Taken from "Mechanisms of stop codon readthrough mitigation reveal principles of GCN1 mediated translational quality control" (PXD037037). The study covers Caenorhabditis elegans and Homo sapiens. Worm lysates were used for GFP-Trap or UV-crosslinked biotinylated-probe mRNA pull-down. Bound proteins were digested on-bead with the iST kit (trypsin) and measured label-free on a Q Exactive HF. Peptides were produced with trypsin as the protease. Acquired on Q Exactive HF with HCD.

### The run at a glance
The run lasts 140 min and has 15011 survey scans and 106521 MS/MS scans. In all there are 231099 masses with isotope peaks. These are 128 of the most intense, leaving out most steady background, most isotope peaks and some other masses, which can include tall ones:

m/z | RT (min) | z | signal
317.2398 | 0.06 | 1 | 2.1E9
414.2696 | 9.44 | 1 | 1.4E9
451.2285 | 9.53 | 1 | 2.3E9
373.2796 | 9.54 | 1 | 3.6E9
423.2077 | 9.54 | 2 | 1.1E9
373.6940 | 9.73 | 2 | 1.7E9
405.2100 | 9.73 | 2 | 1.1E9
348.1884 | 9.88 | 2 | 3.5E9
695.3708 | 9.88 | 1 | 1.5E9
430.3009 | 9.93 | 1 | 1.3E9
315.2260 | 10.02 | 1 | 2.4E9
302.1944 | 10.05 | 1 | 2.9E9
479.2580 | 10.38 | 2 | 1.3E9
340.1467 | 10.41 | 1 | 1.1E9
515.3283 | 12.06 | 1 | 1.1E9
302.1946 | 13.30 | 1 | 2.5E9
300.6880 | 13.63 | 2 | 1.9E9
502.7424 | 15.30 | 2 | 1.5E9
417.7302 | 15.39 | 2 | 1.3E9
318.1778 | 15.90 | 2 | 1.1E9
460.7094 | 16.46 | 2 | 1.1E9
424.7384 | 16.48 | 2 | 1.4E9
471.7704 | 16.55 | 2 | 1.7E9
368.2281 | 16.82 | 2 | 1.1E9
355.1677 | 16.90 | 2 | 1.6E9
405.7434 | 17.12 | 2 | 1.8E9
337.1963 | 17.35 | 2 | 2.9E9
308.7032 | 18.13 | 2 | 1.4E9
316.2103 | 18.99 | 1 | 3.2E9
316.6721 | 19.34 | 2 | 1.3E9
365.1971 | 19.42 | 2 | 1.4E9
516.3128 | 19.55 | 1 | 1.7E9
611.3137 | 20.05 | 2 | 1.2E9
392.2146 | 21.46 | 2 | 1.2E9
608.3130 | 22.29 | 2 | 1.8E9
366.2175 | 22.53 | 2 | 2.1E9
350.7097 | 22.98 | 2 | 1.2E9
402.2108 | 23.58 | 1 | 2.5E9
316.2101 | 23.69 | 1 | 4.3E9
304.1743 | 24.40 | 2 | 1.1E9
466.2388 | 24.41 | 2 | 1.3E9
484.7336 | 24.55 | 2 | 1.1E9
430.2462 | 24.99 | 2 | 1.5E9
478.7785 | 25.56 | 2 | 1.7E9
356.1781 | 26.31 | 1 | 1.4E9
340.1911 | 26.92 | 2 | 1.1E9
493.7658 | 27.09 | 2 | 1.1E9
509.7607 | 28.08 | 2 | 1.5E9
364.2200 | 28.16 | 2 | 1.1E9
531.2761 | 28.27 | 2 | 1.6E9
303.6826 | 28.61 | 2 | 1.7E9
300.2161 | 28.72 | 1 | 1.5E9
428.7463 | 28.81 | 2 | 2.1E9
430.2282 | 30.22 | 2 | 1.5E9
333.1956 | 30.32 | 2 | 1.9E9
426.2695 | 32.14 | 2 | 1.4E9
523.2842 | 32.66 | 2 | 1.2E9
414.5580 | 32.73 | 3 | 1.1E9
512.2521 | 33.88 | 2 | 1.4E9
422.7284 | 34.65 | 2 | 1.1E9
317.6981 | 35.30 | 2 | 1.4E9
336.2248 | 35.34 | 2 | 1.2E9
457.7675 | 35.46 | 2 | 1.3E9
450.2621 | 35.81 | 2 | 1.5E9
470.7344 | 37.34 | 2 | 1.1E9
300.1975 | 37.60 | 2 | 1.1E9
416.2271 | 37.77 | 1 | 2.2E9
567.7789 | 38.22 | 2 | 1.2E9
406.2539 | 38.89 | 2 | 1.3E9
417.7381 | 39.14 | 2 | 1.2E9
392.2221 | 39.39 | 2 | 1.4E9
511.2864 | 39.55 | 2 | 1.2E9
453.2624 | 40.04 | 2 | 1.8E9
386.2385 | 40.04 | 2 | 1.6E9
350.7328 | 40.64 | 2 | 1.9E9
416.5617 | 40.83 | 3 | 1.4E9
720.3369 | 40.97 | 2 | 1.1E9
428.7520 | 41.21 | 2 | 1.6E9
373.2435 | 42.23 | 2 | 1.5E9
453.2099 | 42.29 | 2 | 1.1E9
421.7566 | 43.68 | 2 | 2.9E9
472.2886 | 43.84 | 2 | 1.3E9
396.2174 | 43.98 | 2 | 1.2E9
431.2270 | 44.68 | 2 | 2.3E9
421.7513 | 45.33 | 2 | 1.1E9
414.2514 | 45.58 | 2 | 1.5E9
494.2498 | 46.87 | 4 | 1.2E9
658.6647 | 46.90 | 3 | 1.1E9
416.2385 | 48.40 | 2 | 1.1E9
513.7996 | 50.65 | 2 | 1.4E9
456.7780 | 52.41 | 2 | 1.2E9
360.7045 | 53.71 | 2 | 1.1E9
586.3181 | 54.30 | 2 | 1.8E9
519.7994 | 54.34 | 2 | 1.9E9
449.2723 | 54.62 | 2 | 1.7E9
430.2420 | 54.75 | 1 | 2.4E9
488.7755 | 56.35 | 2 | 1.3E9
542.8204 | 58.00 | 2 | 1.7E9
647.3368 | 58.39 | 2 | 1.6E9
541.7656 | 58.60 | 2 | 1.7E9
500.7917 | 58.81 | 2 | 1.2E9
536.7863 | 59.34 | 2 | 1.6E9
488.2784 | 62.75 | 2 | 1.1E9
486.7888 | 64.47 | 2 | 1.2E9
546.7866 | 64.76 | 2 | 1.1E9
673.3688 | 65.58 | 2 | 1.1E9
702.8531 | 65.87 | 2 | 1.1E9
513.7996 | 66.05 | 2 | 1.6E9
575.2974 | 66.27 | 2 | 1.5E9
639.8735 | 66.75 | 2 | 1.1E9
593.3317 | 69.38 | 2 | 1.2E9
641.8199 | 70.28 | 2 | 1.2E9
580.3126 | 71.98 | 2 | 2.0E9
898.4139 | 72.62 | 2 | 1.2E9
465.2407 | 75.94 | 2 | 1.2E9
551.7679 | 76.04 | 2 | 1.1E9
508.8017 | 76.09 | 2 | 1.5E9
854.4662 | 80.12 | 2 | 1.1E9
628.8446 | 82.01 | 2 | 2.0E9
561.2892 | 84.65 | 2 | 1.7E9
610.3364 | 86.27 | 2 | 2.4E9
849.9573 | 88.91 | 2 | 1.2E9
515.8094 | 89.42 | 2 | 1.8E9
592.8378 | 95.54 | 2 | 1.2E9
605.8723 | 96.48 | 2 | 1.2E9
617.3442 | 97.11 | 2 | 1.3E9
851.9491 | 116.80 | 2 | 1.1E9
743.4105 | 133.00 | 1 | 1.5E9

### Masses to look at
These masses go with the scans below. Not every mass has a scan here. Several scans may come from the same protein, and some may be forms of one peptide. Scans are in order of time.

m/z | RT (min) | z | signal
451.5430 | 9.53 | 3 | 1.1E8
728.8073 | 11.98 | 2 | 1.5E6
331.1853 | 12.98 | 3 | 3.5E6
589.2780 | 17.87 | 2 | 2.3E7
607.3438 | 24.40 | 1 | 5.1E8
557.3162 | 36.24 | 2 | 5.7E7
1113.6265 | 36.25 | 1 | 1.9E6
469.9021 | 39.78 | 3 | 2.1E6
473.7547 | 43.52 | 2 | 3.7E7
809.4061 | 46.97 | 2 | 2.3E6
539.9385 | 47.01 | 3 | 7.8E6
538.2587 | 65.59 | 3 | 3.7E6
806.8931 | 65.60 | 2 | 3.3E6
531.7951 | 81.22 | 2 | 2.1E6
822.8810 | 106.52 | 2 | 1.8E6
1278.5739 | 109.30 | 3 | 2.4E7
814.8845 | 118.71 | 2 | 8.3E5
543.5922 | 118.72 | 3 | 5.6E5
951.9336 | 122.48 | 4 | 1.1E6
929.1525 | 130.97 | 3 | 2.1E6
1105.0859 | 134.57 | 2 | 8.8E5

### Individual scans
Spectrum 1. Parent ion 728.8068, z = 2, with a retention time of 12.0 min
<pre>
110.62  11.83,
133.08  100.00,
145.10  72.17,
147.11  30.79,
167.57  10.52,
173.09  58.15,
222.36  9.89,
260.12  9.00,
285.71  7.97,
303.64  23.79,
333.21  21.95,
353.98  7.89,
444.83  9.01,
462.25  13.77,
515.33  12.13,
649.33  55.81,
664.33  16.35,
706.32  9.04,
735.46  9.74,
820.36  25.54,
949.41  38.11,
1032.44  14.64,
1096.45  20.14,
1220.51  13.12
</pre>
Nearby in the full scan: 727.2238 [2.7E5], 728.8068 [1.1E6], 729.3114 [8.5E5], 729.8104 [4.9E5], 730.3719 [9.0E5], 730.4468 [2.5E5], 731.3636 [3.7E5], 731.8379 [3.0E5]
Peptide candidates:
* TASTM(ox)ENDEESVK (confidence 99%)
From: Solute carrier family 25 member 36 (SLC25A36, Q96CQ1, Homo sapiens)
Identified fragments: 145.10 is a2 | 147.11 is y1 | 173.09 is b2 | 260.12 is b3 | 333.21 is y3 | 462.25 is y4 | 706.32 is y6 | 820.36 is y7 | 949.41 is y8 | 1096.45 is y9

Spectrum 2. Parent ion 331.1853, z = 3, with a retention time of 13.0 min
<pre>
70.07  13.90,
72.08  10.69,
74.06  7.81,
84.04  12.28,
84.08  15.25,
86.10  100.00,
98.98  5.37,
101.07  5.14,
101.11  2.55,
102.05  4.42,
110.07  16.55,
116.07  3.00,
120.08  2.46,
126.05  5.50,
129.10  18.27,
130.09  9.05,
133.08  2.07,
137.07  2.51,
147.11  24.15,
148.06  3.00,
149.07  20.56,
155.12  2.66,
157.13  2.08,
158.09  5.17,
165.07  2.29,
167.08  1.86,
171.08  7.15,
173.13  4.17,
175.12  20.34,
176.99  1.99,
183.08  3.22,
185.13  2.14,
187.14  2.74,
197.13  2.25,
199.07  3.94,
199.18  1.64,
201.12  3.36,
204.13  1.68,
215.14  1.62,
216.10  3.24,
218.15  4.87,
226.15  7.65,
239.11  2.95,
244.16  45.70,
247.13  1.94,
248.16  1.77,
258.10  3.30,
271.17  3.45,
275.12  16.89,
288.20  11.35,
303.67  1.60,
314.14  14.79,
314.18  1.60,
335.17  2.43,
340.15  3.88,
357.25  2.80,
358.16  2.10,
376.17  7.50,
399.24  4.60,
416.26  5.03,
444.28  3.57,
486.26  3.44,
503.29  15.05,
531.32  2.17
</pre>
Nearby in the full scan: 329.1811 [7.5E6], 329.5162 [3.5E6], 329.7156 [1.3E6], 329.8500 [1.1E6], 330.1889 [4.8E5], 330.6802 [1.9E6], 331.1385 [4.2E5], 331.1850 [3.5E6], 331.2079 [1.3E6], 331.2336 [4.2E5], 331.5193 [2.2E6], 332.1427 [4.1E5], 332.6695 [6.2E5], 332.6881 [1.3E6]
Peptide candidates:
* HHTLSQLR (confidence 99%)
From: E3 ubiquitin-protein ligase MIB1 (MIB1, Q86YT6, Homo sapiens)
Identified fragments: 74.06 is imm T | 84.04 is imm Q-17 | 86.10 is imm L/I | 101.07 is imm Q | 110.07 is imm H | 158.09 is y1-17 | 173.13 is int LS-28 | 175.12 is y1 | 187.14 is int TL-28 | 197.13 is int TL-18 | 201.12 is int LS | 215.14 is int TL | 216.10 is int SQ | 239.11 is int HT | 247.13 is a2 | 271.17 is y2-17 | 275.12 is b2 | 288.20 is y2 | 358.16 is b3-18 | 376.17 is b3 | 399.24 is y3-17 | 416.26 is y3 | 486.26 is y4-17 | 503.29 is y4

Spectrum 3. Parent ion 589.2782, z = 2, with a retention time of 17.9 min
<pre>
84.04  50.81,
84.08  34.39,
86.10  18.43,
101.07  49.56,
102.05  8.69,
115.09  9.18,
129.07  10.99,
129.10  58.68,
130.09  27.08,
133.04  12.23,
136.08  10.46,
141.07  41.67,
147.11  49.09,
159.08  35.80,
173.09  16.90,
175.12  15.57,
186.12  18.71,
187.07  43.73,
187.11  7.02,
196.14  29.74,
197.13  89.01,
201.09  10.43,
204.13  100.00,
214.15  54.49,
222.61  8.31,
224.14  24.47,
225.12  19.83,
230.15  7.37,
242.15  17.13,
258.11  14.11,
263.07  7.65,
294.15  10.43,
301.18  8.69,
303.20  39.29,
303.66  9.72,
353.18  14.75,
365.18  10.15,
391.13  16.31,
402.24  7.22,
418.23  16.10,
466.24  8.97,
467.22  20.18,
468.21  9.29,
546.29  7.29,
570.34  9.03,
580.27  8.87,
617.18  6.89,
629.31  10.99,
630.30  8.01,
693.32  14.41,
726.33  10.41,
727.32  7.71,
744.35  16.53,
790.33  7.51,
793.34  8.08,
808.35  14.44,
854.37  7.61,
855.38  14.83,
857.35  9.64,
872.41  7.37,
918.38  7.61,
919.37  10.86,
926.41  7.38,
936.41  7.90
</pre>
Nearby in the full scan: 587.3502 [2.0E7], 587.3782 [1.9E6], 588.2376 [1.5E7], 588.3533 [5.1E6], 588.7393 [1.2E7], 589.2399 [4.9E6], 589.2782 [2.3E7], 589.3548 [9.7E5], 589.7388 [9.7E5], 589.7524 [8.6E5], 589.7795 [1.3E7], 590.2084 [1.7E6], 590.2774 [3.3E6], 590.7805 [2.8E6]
Peptide candidates:
* QLQDM(ox)QDVGK (confidence 99%)
From: E3 ubiquitin-protein ligase MIB1 (MIB1, Q86YT6, Homo sapiens)
Identified fragments: 84.04 is imm Q-17 | 84.08 is imm K-17 | 86.10 is imm L/I | 101.07 is a1 | 129.10 is y1-18 | 130.09 is y1-17 | 147.11 is y1 | 186.12 is y2-18 | 187.11 is y2-17 | 204.13 is y2 | 214.15 is a2 | 224.14 is b2-18 | 225.12 is b2-17 | 242.15 is b2 | 263.07 is int DM(ox) | 303.20 is y3 | 353.18 is b3-17 | 391.13 is int QDM(ox) | 418.23 is y4 | 467.22 is b4-18 | 468.21 is b4-17 | 546.29 is y5 | 580.27 is prec-18^2+ | 693.32 is y6 | 744.35 is y7-64 | 790.33 is y7-18 | 808.35 is y7 | 857.35 is b7-18 | 872.41 is y8-64 | 919.37 is y8-17 | 936.41 is y8

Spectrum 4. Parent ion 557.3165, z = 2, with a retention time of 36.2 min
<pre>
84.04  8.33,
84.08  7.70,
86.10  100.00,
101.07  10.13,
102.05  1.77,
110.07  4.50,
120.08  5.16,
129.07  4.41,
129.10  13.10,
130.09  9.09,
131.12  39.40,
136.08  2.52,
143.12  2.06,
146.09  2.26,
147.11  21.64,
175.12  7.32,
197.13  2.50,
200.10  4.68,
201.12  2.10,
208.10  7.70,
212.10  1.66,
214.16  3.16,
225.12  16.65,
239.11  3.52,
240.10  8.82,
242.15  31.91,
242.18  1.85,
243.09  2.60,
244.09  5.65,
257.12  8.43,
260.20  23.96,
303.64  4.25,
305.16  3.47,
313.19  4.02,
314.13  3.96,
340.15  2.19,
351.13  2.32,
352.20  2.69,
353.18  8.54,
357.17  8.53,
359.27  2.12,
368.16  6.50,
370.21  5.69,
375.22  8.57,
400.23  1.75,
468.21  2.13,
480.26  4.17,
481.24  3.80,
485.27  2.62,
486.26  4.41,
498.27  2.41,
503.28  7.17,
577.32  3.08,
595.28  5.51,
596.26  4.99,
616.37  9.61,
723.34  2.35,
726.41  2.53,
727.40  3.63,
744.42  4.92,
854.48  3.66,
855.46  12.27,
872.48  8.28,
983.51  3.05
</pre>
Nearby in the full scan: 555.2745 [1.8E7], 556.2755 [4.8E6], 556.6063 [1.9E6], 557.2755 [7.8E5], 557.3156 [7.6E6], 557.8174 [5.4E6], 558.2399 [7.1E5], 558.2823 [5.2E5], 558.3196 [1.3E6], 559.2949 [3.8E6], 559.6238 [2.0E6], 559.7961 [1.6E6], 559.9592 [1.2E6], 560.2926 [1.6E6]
Peptide candidates:
* LQQQLQDIK (confidence 99%)
From: E3 ubiquitin-protein ligase MIB1 (MIB1, Q86YT6, Homo sapiens)
Identified fragments: 84.04 is imm Q-17 | 84.08 is imm K-17 | 86.10 is imm L/I | 101.07 is imm Q | 129.10 is y1-18 | 130.09 is y1-17 | 147.11 is y1 | 214.16 is a2 | 225.12 is b2-17 | 242.15 is b2 | 242.18 is y2-18 | 244.09 is int QD | 257.12 is int QQ | 260.20 is y2 | 352.20 is b3-18 | 353.18 is b3-17 | 357.17 is int LQD | 370.21 is b3 | 375.22 is y3 | 480.26 is b4-18 | 481.24 is b4-17 | 485.27 is y4-18 | 486.26 is y4-17 | 498.27 is b4 | 503.28 is y4 | 616.37 is y5 | 727.40 is y6-17 | 744.42 is y6 | 855.46 is y7-17 | 872.48 is y7 | 983.51 is y8-17

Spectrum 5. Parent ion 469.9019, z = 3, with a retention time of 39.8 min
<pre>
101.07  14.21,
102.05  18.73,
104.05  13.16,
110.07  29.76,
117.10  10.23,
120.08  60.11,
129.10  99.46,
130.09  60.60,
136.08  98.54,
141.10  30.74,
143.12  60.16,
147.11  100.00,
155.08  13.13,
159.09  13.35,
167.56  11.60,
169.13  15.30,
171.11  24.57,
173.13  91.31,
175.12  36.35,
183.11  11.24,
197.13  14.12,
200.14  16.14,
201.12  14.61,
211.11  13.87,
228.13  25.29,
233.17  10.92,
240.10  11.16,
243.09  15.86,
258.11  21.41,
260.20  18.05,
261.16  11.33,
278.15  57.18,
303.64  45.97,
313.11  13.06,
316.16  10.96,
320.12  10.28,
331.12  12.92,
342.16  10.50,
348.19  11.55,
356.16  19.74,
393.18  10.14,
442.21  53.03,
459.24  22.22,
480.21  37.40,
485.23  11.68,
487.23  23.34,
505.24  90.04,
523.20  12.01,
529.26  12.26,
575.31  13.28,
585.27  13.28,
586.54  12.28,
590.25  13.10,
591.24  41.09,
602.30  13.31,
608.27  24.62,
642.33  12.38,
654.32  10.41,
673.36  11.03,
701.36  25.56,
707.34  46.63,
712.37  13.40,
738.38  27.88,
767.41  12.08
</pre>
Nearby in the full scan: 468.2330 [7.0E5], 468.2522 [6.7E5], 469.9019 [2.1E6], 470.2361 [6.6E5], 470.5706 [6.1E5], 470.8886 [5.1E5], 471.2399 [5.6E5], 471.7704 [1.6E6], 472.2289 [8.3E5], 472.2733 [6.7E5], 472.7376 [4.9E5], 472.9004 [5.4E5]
Peptide candidates:
* KFNDPVVQADM(ox)K (confidence 99%)
From: Heat shock 70 kDa protein 1-like (HSPA1L, P34931, Homo sapiens)
Identified fragments: 101.07 is imm Q | 104.05 is imm M | 120.08 is imm F | 129.10 is y1-18 | 130.09 is y1-17 | 147.11 is y1 | 480.21 is y4 | 487.23 is b4-18 | 505.24 is b4 | 585.27 is b5-17 | 590.25 is y5-18 | 591.24 is y5-17 | 602.30 is b5 | 608.27 is y5 | 673.36 is a6 | 701.36 is b6 | 707.34 is y6

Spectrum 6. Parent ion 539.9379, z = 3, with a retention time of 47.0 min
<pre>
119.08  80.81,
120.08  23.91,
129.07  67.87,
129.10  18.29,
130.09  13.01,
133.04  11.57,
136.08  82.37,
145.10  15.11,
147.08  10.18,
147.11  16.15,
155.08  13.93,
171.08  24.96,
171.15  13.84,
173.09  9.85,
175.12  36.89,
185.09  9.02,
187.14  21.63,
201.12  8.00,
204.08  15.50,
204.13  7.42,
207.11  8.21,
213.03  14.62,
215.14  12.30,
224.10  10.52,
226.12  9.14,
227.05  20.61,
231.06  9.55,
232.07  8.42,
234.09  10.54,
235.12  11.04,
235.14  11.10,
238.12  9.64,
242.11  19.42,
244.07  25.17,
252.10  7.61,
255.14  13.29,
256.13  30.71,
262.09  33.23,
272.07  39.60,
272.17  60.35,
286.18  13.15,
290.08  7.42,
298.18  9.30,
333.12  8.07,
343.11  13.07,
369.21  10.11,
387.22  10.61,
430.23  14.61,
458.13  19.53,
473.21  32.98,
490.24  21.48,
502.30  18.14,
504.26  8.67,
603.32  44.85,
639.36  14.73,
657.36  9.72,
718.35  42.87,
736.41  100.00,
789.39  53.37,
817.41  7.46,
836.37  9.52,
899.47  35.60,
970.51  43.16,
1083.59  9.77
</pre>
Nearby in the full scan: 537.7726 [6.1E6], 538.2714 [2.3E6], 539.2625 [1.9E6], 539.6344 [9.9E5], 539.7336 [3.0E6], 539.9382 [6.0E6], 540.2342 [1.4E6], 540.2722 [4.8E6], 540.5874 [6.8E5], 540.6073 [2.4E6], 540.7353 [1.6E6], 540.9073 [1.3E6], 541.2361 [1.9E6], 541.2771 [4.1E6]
Peptide candidates:
* TC(cam)ATTIAYPHEVVR (confidence 99%)
From: Solute carrier family 25 member 36 (SLC25A36, Q96CQ1, Homo sapiens)
Identified fragments: 133.04 is imm C(cam) | 136.08 is imm Y | 175.12 is y1 | 234.09 is a2 | 244.07 is b2-18 | 262.09 is b2 | 286.18 is int TIA | 333.12 is b3 | 387.22 is int ATTI | 502.30 is y4 | 639.36 is y5 | 736.41 is y6 | 899.47 is y7 | 970.51 is y8 | 1083.59 is y9

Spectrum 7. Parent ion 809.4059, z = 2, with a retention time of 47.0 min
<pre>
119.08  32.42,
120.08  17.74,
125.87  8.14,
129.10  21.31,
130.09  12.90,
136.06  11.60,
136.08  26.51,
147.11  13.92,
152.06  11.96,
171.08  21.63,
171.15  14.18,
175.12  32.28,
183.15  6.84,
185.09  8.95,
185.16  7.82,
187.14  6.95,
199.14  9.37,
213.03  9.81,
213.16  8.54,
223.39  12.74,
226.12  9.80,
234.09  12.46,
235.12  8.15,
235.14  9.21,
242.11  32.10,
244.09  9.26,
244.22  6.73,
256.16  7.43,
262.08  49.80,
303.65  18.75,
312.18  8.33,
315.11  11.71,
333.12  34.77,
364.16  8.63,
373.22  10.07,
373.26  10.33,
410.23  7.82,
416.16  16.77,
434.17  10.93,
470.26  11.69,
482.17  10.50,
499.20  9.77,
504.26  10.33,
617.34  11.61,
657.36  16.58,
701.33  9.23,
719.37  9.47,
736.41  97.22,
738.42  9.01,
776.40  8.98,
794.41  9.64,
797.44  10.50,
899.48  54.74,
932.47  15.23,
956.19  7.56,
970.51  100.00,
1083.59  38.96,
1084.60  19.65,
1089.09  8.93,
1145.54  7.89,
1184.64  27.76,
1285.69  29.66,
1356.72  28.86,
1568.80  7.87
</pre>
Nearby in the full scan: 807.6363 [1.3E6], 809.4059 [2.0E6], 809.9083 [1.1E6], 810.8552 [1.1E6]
Same neutral mass as scan 6, in a different charge state and at about the same time. Shared peaks include scan 6's b2, b3, y1, y6, y7, y8 and y9.
Peptide candidates:
* TC(cam)ATTIAYPHEVVR (confidence 99%)
From: Solute carrier family 25 member 36 (SLC25A36, Q96CQ1, Homo sapiens)
Identified fragments: 136.08 is imm Y | 171.15 is int VV-28 | 175.12 is y1 | 199.14 is int VV | 234.09 is a2 | 235.12 is int PH | 262.08 is b2 | 315.11 is b3-18 | 333.12 is b3 | 416.16 is b4-18 | 434.17 is b4 | 701.33 is b7-18 | 736.41 is y6 | 899.48 is y7 | 970.51 is y8 | 1083.59 is y9 | 1184.64 is y10 | 1285.69 is y11 | 1356.72 is y12

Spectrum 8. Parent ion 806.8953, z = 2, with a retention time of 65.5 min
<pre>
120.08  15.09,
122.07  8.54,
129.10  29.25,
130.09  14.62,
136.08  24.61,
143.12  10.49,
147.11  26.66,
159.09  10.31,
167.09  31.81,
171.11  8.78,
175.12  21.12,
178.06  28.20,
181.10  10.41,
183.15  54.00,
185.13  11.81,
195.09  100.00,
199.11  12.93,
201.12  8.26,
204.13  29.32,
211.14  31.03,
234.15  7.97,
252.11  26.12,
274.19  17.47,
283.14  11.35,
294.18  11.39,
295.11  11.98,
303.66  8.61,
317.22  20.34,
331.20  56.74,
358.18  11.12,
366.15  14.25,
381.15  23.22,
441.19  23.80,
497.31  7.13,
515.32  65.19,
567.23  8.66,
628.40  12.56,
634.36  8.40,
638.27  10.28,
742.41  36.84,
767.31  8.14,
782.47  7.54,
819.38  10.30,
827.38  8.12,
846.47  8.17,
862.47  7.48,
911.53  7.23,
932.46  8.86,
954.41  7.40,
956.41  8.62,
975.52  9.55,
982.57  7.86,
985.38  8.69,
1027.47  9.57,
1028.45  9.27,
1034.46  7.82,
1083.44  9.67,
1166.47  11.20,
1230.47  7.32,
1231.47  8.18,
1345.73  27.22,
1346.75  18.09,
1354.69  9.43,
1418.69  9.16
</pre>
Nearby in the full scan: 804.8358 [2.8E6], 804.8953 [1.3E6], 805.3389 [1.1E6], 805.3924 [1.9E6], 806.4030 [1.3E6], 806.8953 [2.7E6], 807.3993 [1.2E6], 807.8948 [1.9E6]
Peptide candidates:
* GHGEWAEAM(ox)LPTLGK (confidence 99%)
From: E3 ubiquitin-protein ligase MIB1 (MIB1, Q86YT6, Homo sapiens)
Identified fragments: 129.10 is y1-18 | 130.09 is y1-17 | 147.11 is y1 | 159.09 is imm W | 167.09 is a2 | 195.09 is b2 | 204.13 is y2 | 252.11 is b3 | 317.22 is y3 | 358.18 is int M(ox)LP | 381.15 is b4 | 497.31 is y5-18 | 515.32 is y5 | 567.23 is b5 | 628.40 is y6 | 638.27 is b6 | 767.31 is b7 | 782.47 is y8-64 | 846.47 is y8 | 975.52 is y9 | 985.38 is b9 | 1354.69 is y13-64 | 1418.69 is y13

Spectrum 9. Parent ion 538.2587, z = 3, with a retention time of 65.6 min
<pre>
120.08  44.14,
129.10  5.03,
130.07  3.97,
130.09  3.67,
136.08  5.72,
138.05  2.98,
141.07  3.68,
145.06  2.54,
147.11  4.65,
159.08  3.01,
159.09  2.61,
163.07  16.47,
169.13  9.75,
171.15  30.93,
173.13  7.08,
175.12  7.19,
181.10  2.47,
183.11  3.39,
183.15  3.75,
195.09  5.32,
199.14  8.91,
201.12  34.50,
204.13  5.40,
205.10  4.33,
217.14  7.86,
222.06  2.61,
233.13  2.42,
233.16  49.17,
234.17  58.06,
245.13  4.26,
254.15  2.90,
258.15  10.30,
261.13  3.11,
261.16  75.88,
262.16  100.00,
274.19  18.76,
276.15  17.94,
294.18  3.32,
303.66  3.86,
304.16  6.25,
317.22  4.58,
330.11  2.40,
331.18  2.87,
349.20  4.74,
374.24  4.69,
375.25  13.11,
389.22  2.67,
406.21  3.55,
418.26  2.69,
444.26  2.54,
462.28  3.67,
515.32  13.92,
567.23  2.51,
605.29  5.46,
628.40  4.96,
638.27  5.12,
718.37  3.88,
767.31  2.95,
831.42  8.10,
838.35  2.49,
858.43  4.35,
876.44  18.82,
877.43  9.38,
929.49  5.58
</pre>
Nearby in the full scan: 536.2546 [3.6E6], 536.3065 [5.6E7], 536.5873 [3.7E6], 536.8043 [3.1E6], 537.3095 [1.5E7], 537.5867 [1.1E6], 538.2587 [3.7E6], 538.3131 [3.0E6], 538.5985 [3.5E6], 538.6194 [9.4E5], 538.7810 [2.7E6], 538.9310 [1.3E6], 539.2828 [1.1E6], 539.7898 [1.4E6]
The same neutral mass as scan 8, in a different charge state and at about the same time. The peaks in common include that scan's b5, b6, b7, y1, y2, y3, y5 and y6.
Peptide candidates:
* GHGEWAEAM(ox)LPTLGK (confidence 90%)
From: E3 ubiquitin-protein ligase MIB1 (MIB1, Q86YT6, Homo sapiens)
Identified fragments: 129.10 is y1-18 | 130.09 is y1-17 | 147.11 is y1 | 159.09 is imm W | 195.09 is b2 | 201.12 is y4-17^2+ | 204.13 is y2 | 317.22 is y3 | 418.26 is y4 | 515.32 is y5 | 567.23 is b5 | 628.40 is y6 | 638.27 is b6 | 767.31 is b7 | 838.35 is b8

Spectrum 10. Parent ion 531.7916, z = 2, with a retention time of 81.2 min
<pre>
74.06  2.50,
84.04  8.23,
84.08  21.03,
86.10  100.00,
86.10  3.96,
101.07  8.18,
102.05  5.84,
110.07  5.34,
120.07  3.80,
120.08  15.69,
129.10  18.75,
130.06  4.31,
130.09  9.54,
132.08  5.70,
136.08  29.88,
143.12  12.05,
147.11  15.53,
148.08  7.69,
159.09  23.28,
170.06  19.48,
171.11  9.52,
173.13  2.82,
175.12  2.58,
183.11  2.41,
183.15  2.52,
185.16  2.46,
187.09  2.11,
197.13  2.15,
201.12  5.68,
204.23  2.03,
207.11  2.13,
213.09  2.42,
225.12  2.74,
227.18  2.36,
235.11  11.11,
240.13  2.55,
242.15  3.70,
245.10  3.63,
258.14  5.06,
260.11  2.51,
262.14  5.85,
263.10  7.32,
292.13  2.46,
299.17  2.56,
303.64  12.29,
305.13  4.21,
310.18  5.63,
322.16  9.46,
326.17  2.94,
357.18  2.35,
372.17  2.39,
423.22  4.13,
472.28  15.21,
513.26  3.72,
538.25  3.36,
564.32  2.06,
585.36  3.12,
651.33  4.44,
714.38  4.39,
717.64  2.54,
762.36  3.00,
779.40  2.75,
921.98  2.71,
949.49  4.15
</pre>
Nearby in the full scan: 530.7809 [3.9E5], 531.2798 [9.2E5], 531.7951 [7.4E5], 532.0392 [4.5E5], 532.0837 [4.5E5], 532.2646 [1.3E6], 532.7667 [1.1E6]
Peptide candidates:
* LGIQLDFEK (confidence 90%)
From: Structural maintenance of chromosomes protein 1A (SMC1A, Q14683, Homo sapiens)
Identified fragments: 84.04 is imm E-18 | 84.08 is imm K-17 | 86.10 is imm L/I | 101.07 is imm Q | 102.05 is imm E | 120.08 is imm F | 129.10 is y1-18 | 130.09 is y1-17 | 143.12 is a2 | 147.11 is y1 | 171.11 is b2 | 258.14 is y2-18 | 299.17 is int GIQ | 326.17 is y5^2+ | 357.18 is int QLD | 423.22 is y3 | 538.25 is y4 | 651.33 is y5 | 762.36 is y6-17 | 779.40 is y6 | 949.49 is y8

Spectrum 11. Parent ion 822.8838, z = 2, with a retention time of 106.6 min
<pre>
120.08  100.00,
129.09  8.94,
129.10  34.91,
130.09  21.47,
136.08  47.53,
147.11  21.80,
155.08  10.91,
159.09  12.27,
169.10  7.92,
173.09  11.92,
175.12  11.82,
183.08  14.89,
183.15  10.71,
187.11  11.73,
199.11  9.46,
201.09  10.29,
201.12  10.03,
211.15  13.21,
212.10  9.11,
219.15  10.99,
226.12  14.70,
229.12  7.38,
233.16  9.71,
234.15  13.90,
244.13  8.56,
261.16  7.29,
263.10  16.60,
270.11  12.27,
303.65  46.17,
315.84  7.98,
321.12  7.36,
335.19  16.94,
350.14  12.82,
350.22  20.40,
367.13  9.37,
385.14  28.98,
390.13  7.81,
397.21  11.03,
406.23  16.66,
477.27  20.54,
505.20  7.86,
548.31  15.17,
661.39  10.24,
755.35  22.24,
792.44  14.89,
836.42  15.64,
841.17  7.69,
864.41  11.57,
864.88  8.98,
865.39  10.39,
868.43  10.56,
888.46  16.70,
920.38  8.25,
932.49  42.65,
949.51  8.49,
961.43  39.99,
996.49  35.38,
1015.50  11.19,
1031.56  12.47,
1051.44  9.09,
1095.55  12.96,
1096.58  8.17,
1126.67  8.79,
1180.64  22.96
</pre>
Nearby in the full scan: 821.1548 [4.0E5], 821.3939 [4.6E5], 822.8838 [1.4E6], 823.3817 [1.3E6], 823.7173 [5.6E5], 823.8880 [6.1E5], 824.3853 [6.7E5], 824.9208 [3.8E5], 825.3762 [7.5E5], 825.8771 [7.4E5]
Peptide candidates:
* EASDFVGM(ox)MLAAATSK (confidence 90%)
* EASDFVGMM(ox)LAAATSK (confidence 5%)
The fragments leave the site open.
From: Solute carrier family 25 member 36 (SLC25A36, Q96CQ1, Homo sapiens)
Identified fragments (best match): 120.08 is imm F | 129.10 is y1-18 | 130.09 is y1-17 | 147.11 is y1 | 173.09 is a2 | 183.08 is b2-18 | 201.09 is b2 | 226.12 is int AAT-18 | 234.15 is y2 | 244.13 is int AAT | 270.11 is b3-18 | 335.19 is y3 | 350.14 is int SDF | 385.14 is b4-18 | 406.23 is y4 | 477.27 is y5 | 548.31 is y6 | 661.39 is y7 | 792.44 is y8 | 920.38 is b9-64 | 932.49 is y10-64 | 996.49 is y10 | 1031.56 is y11-64 | 1095.55 is y11
Looks chimeric with: DNFHGLAIFLDTYPNDETTER, charge 3, m/z 823.38; its peaks: 175.12 is y1 | 755.35 is b7 | 868.43 is b8 | 961.43 is y8 | 1015.50 is b9

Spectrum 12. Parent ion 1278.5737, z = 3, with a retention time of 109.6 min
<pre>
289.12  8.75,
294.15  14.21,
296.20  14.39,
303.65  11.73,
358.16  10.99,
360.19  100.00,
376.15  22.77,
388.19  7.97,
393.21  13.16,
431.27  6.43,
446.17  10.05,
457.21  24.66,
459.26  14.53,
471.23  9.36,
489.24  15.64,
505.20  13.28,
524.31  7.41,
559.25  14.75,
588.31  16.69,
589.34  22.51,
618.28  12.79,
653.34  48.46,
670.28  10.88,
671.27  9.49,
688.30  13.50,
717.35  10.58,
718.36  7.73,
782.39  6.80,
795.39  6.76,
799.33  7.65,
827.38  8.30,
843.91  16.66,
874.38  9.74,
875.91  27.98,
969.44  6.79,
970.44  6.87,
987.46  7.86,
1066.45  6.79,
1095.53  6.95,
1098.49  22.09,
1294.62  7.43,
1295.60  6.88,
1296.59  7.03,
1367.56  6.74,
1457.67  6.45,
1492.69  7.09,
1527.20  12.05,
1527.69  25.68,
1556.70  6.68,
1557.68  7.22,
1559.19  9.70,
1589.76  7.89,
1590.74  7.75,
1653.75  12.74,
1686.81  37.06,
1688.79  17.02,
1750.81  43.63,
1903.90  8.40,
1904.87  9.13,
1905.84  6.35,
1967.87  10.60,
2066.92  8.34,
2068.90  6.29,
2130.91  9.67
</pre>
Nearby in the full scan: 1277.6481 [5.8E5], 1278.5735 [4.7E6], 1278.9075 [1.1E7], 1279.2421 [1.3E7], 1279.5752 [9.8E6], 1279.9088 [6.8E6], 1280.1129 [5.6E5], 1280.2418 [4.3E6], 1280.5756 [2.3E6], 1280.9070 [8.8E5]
Peptide candidates:
* VLMVEEPSM(diox)NLEWLYGC(cam)PPPYHTFEEPVYM(ox)K (confidence 10%)
* VLM(diox)VEEPSMNLEWLYGC(cam)PPPYHTFEEPVYM(ox)K (confidence 10%)
* VLMVEEPSMNLEW(diox)LYGC(cam)PPPYHTFEEPVYM(ox)K (confidence 10%)
The fragments leave the site open.
From: Cytochrome c oxidase subunit 1 (MT-CO1, P00395, Homo sapiens), if the peptide is right
Identified fragments (best match): 294.15 is y2 | 358.16 is int VEE | 393.21 is y3-64 | 457.21 is y3 | 489.24 is int EPVY | 589.34 is y5-64 | 653.34 is y5 | 795.39 is y13-64^2+ | 827.38 is y13^2+ | 843.91 is y14-64^2+ | 875.91 is y14^2+ | 1095.53 is y9-64 | 1296.59 is y10 | 1556.70 is y12 | 1589.76 is y13-64 | 1653.75 is y13 | 1686.81 is y14-64 | 1750.81 is y14 | 1967.87 is y16 | 2066.92 is y17-64 | 2130.91 is y17

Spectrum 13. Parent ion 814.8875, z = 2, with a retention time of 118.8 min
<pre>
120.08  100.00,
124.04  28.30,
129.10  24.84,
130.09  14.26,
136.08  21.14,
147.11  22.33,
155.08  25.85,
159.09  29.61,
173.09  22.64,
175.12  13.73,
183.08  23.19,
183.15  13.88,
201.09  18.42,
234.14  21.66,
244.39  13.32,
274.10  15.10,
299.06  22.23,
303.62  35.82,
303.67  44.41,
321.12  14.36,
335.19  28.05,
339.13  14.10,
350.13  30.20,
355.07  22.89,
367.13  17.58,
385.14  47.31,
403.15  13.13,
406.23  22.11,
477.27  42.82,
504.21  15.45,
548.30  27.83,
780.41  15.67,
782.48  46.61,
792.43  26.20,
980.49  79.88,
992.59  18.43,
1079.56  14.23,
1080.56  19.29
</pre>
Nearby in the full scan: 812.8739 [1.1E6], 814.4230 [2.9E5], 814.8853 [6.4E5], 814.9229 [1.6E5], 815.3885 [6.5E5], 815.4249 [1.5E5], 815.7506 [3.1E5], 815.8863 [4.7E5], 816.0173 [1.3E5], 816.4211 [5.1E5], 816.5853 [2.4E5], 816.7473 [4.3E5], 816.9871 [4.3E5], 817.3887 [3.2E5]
Against scan 11, this peptide measures about 15.99 Da lighter. The peaks in common include that scan's b2, y1, y2, y3, y4, y5, y6 and y8. Moved by the same mass: scan 11's y10 to 980.49, y11 to 1079.56.
Peptide candidates:
* EASDFVGMMLAAATSK (confidence 99%)
From: Solute carrier family 25 member 36 (SLC25A36, Q96CQ1, Homo sapiens)
Identified fragments: 120.08 is imm F | 129.10 is y1-18 | 130.09 is y1-17 | 147.11 is y1 | 173.09 is a2 | 183.08 is b2-18 | 201.09 is b2 | 234.14 is y2 | 274.10 is int ASD | 335.19 is y3 | 350.13 is int SDF | 385.14 is b4-18 | 403.15 is b4 | 406.23 is y4 | 477.27 is y5 | 548.30 is y6 | 792.43 is y8 | 980.49 is y10 | 1079.56 is y11

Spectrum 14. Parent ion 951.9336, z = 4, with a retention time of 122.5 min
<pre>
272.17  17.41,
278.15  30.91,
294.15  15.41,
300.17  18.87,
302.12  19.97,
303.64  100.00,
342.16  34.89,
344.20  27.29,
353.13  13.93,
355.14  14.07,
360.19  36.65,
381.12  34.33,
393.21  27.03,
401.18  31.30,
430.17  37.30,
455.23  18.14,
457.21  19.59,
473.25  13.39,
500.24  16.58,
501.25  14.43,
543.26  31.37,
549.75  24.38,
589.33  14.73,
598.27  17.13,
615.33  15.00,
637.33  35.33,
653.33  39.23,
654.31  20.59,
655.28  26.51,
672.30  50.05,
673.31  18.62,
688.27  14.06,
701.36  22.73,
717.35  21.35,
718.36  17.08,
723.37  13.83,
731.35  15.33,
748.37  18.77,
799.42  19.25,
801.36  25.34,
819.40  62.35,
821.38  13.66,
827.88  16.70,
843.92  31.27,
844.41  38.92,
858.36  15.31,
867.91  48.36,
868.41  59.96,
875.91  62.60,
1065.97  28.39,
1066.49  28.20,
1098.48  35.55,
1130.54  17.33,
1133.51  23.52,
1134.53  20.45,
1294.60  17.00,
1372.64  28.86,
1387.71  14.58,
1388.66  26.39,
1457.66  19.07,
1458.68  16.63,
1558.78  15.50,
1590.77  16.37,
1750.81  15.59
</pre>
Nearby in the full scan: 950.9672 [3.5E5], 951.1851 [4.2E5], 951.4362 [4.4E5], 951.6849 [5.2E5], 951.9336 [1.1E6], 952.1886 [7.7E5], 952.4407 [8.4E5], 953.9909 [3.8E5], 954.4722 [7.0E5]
Peptide candidates:
* VLMVEEPSMN(deam)LEWLYGC(cam)PPPYHTFEEPVYM(ox)K as its M+2 isotope (confidence 25%)
* VLMVEEPSMNLEWLYGC(cam)PPPYHTFEEPVYM(ox)K as its M+3 isotope (confidence 25%)
* VLM(ox)VEEPSMNLEWLYGC(cam)PPPYHTFEEPVYMK as its M+3 isotope (confidence 10%)
From: Cytochrome c oxidase subunit 1 (MT-CO1, P00395, Homo sapiens), if the peptide is right
Identified fragments (best match): 294.15 is y2 | 344.20 is b3 | 393.21 is y3-64 | 457.21 is y3 | 589.33 is y5-64 | 653.33 is y5 | 701.36 is b6 | 875.91 is y14^2+ | 1065.97 is y17^2+ | 1750.81 is y14

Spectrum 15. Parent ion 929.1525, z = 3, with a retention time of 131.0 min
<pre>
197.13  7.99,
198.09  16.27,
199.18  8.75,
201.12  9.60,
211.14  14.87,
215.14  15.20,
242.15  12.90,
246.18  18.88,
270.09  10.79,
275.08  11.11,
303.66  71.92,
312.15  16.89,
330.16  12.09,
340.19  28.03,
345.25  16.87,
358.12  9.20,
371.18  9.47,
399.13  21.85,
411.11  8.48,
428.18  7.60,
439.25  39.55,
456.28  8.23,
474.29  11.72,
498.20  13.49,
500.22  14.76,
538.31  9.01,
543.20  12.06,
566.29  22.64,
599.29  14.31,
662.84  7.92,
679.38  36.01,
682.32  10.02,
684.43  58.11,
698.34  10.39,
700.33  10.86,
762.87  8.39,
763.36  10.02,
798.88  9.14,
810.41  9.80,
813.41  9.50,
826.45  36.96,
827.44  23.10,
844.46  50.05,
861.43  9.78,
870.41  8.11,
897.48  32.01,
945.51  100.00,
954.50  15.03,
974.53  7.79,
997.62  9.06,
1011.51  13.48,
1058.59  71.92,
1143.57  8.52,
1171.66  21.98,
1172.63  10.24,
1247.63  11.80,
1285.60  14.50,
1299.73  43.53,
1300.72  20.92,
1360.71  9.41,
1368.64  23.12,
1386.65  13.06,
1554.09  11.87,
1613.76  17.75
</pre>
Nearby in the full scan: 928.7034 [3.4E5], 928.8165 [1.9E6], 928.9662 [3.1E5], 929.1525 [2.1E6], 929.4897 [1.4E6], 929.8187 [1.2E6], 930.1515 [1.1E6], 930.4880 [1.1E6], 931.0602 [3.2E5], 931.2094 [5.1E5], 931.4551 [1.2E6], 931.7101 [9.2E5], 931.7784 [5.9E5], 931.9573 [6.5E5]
Peptide candidates:
* DTLVHLFAGGC(cam)GGTVGAILTC(cam)PLEVVK as its M+1 isotope (confidence 99%)
From: Solute carrier family 25 member 36 (SLC25A36, Q96CQ1, Homo sapiens)
Identified fragments: 197.13 is int TL-18 | 201.12 is int TV | 211.14 is int PL | 215.14 is int TL | 242.15 is int GAI | 246.18 is y2 | 275.08 is int GGC(cam) | 312.15 is b3-18 | 330.16 is b3 | 340.19 is int PLE | 345.25 is y3 | 439.25 is int PLEV | 456.28 is y4-18 | 474.29 is y4 | 500.22 is int C(cam)PLE | 566.29 is b5 | 679.38 is b6 | 684.43 is y6 | 762.87 is b16-18^2+ | 763.36 is b16-18^2+ 13C | 826.45 is b7 | 827.44 is y7-17 | 844.46 is y7 | 897.48 is b8 | 945.51 is y8 | 954.50 is b9 | 1011.51 is b10 | 1058.59 is y9 | 1171.66 is y10 | 1285.60 is b13 | 1299.73 is y12 | 1368.64 is b14-18 | 1386.65 is b14 | 1613.76 is b17

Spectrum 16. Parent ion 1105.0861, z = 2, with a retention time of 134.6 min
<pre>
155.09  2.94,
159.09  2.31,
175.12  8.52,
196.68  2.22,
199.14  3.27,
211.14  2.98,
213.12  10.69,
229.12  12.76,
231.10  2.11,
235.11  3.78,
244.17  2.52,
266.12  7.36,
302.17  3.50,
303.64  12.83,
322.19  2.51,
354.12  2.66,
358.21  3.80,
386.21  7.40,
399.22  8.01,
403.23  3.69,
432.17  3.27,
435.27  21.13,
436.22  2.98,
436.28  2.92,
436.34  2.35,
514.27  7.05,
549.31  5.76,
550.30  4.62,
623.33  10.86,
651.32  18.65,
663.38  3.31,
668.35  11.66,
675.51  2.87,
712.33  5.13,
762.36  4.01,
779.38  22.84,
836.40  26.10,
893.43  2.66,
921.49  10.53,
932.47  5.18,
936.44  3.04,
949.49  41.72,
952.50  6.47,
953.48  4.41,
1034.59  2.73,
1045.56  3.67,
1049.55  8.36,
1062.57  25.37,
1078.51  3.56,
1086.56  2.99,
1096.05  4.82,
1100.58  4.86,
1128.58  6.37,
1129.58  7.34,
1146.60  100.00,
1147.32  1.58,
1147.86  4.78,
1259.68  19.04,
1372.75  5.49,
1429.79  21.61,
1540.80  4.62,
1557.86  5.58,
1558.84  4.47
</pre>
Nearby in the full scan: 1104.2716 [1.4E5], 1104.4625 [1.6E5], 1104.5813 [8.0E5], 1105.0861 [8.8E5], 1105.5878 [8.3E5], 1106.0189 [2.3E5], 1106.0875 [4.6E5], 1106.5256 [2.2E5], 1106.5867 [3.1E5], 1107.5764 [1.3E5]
Peptide candidates: no reliable match

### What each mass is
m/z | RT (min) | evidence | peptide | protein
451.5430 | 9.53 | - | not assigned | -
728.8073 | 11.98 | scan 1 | TASTM(ox)ENDEESVK | SLC25A36
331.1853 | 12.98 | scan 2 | HHTLSQLR | MIB1
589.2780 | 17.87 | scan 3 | QLQDM(ox)QDVGK | MIB1
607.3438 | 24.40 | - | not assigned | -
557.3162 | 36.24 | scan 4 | LQQQLQDIK | MIB1
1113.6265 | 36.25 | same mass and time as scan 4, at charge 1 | LQQQLQDIK | MIB1
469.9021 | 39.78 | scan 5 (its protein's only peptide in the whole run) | KFNDPVVQADM(ox)K | HSPA1L (rests on one peptide)
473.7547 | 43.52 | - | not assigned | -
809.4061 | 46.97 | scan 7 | TC(cam)ATTIAYPHEVVR | SLC25A36
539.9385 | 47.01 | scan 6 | TC(cam)ATTIAYPHEVVR | SLC25A36
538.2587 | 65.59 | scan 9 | GHGEWAEAM(ox)LPTLGK | MIB1
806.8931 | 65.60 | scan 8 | GHGEWAEAM(ox)LPTLGK | MIB1
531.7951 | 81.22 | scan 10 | LGIQLDFEK | SMC1A
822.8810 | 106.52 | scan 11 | EASDFVGM(ox)MLAAATSK (site uncertain) | SLC25A36
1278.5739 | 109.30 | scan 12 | VLMVEEPSM(diox)NLEWLYGC(cam)PPPYHTFEEPVYM(ox)K (only a guess) | MT-CO1, if the peptide is right
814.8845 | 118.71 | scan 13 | EASDFVGMMLAAATSK | SLC25A36
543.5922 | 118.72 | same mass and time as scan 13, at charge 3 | EASDFVGMMLAAATSK | SLC25A36
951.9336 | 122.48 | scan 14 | VLMVEEPSMN(deam)LEWLYGC(cam)PPPYHTFEEPVYM(ox)K as its M+2 isotope (only a guess) | MT-CO1, if the peptide is right
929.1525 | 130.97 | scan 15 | DTLVHLFAGGC(cam)GGTVGAILTC(cam)PLEVVK as its M+1 isotope | SLC25A36
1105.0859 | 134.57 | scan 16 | not assigned | -

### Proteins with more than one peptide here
- Scans 1, 6, 7, 11, 13 and 15: 4 peptides of Solute carrier family 25 member 36 (SLC25A36, Q96CQ1, Homo sapiens). These scans cover residues 5-31 and 209-251 of its 311 residues.
- Scans 2, 3, 4, 8 and 9: 4 peptides of E3 ubiquitin-protein ligase MIB1 (MIB1, Q86YT6, Homo sapiens). These scans cover residues 354-368, 709-726 and 950-958 of its 1006 residues.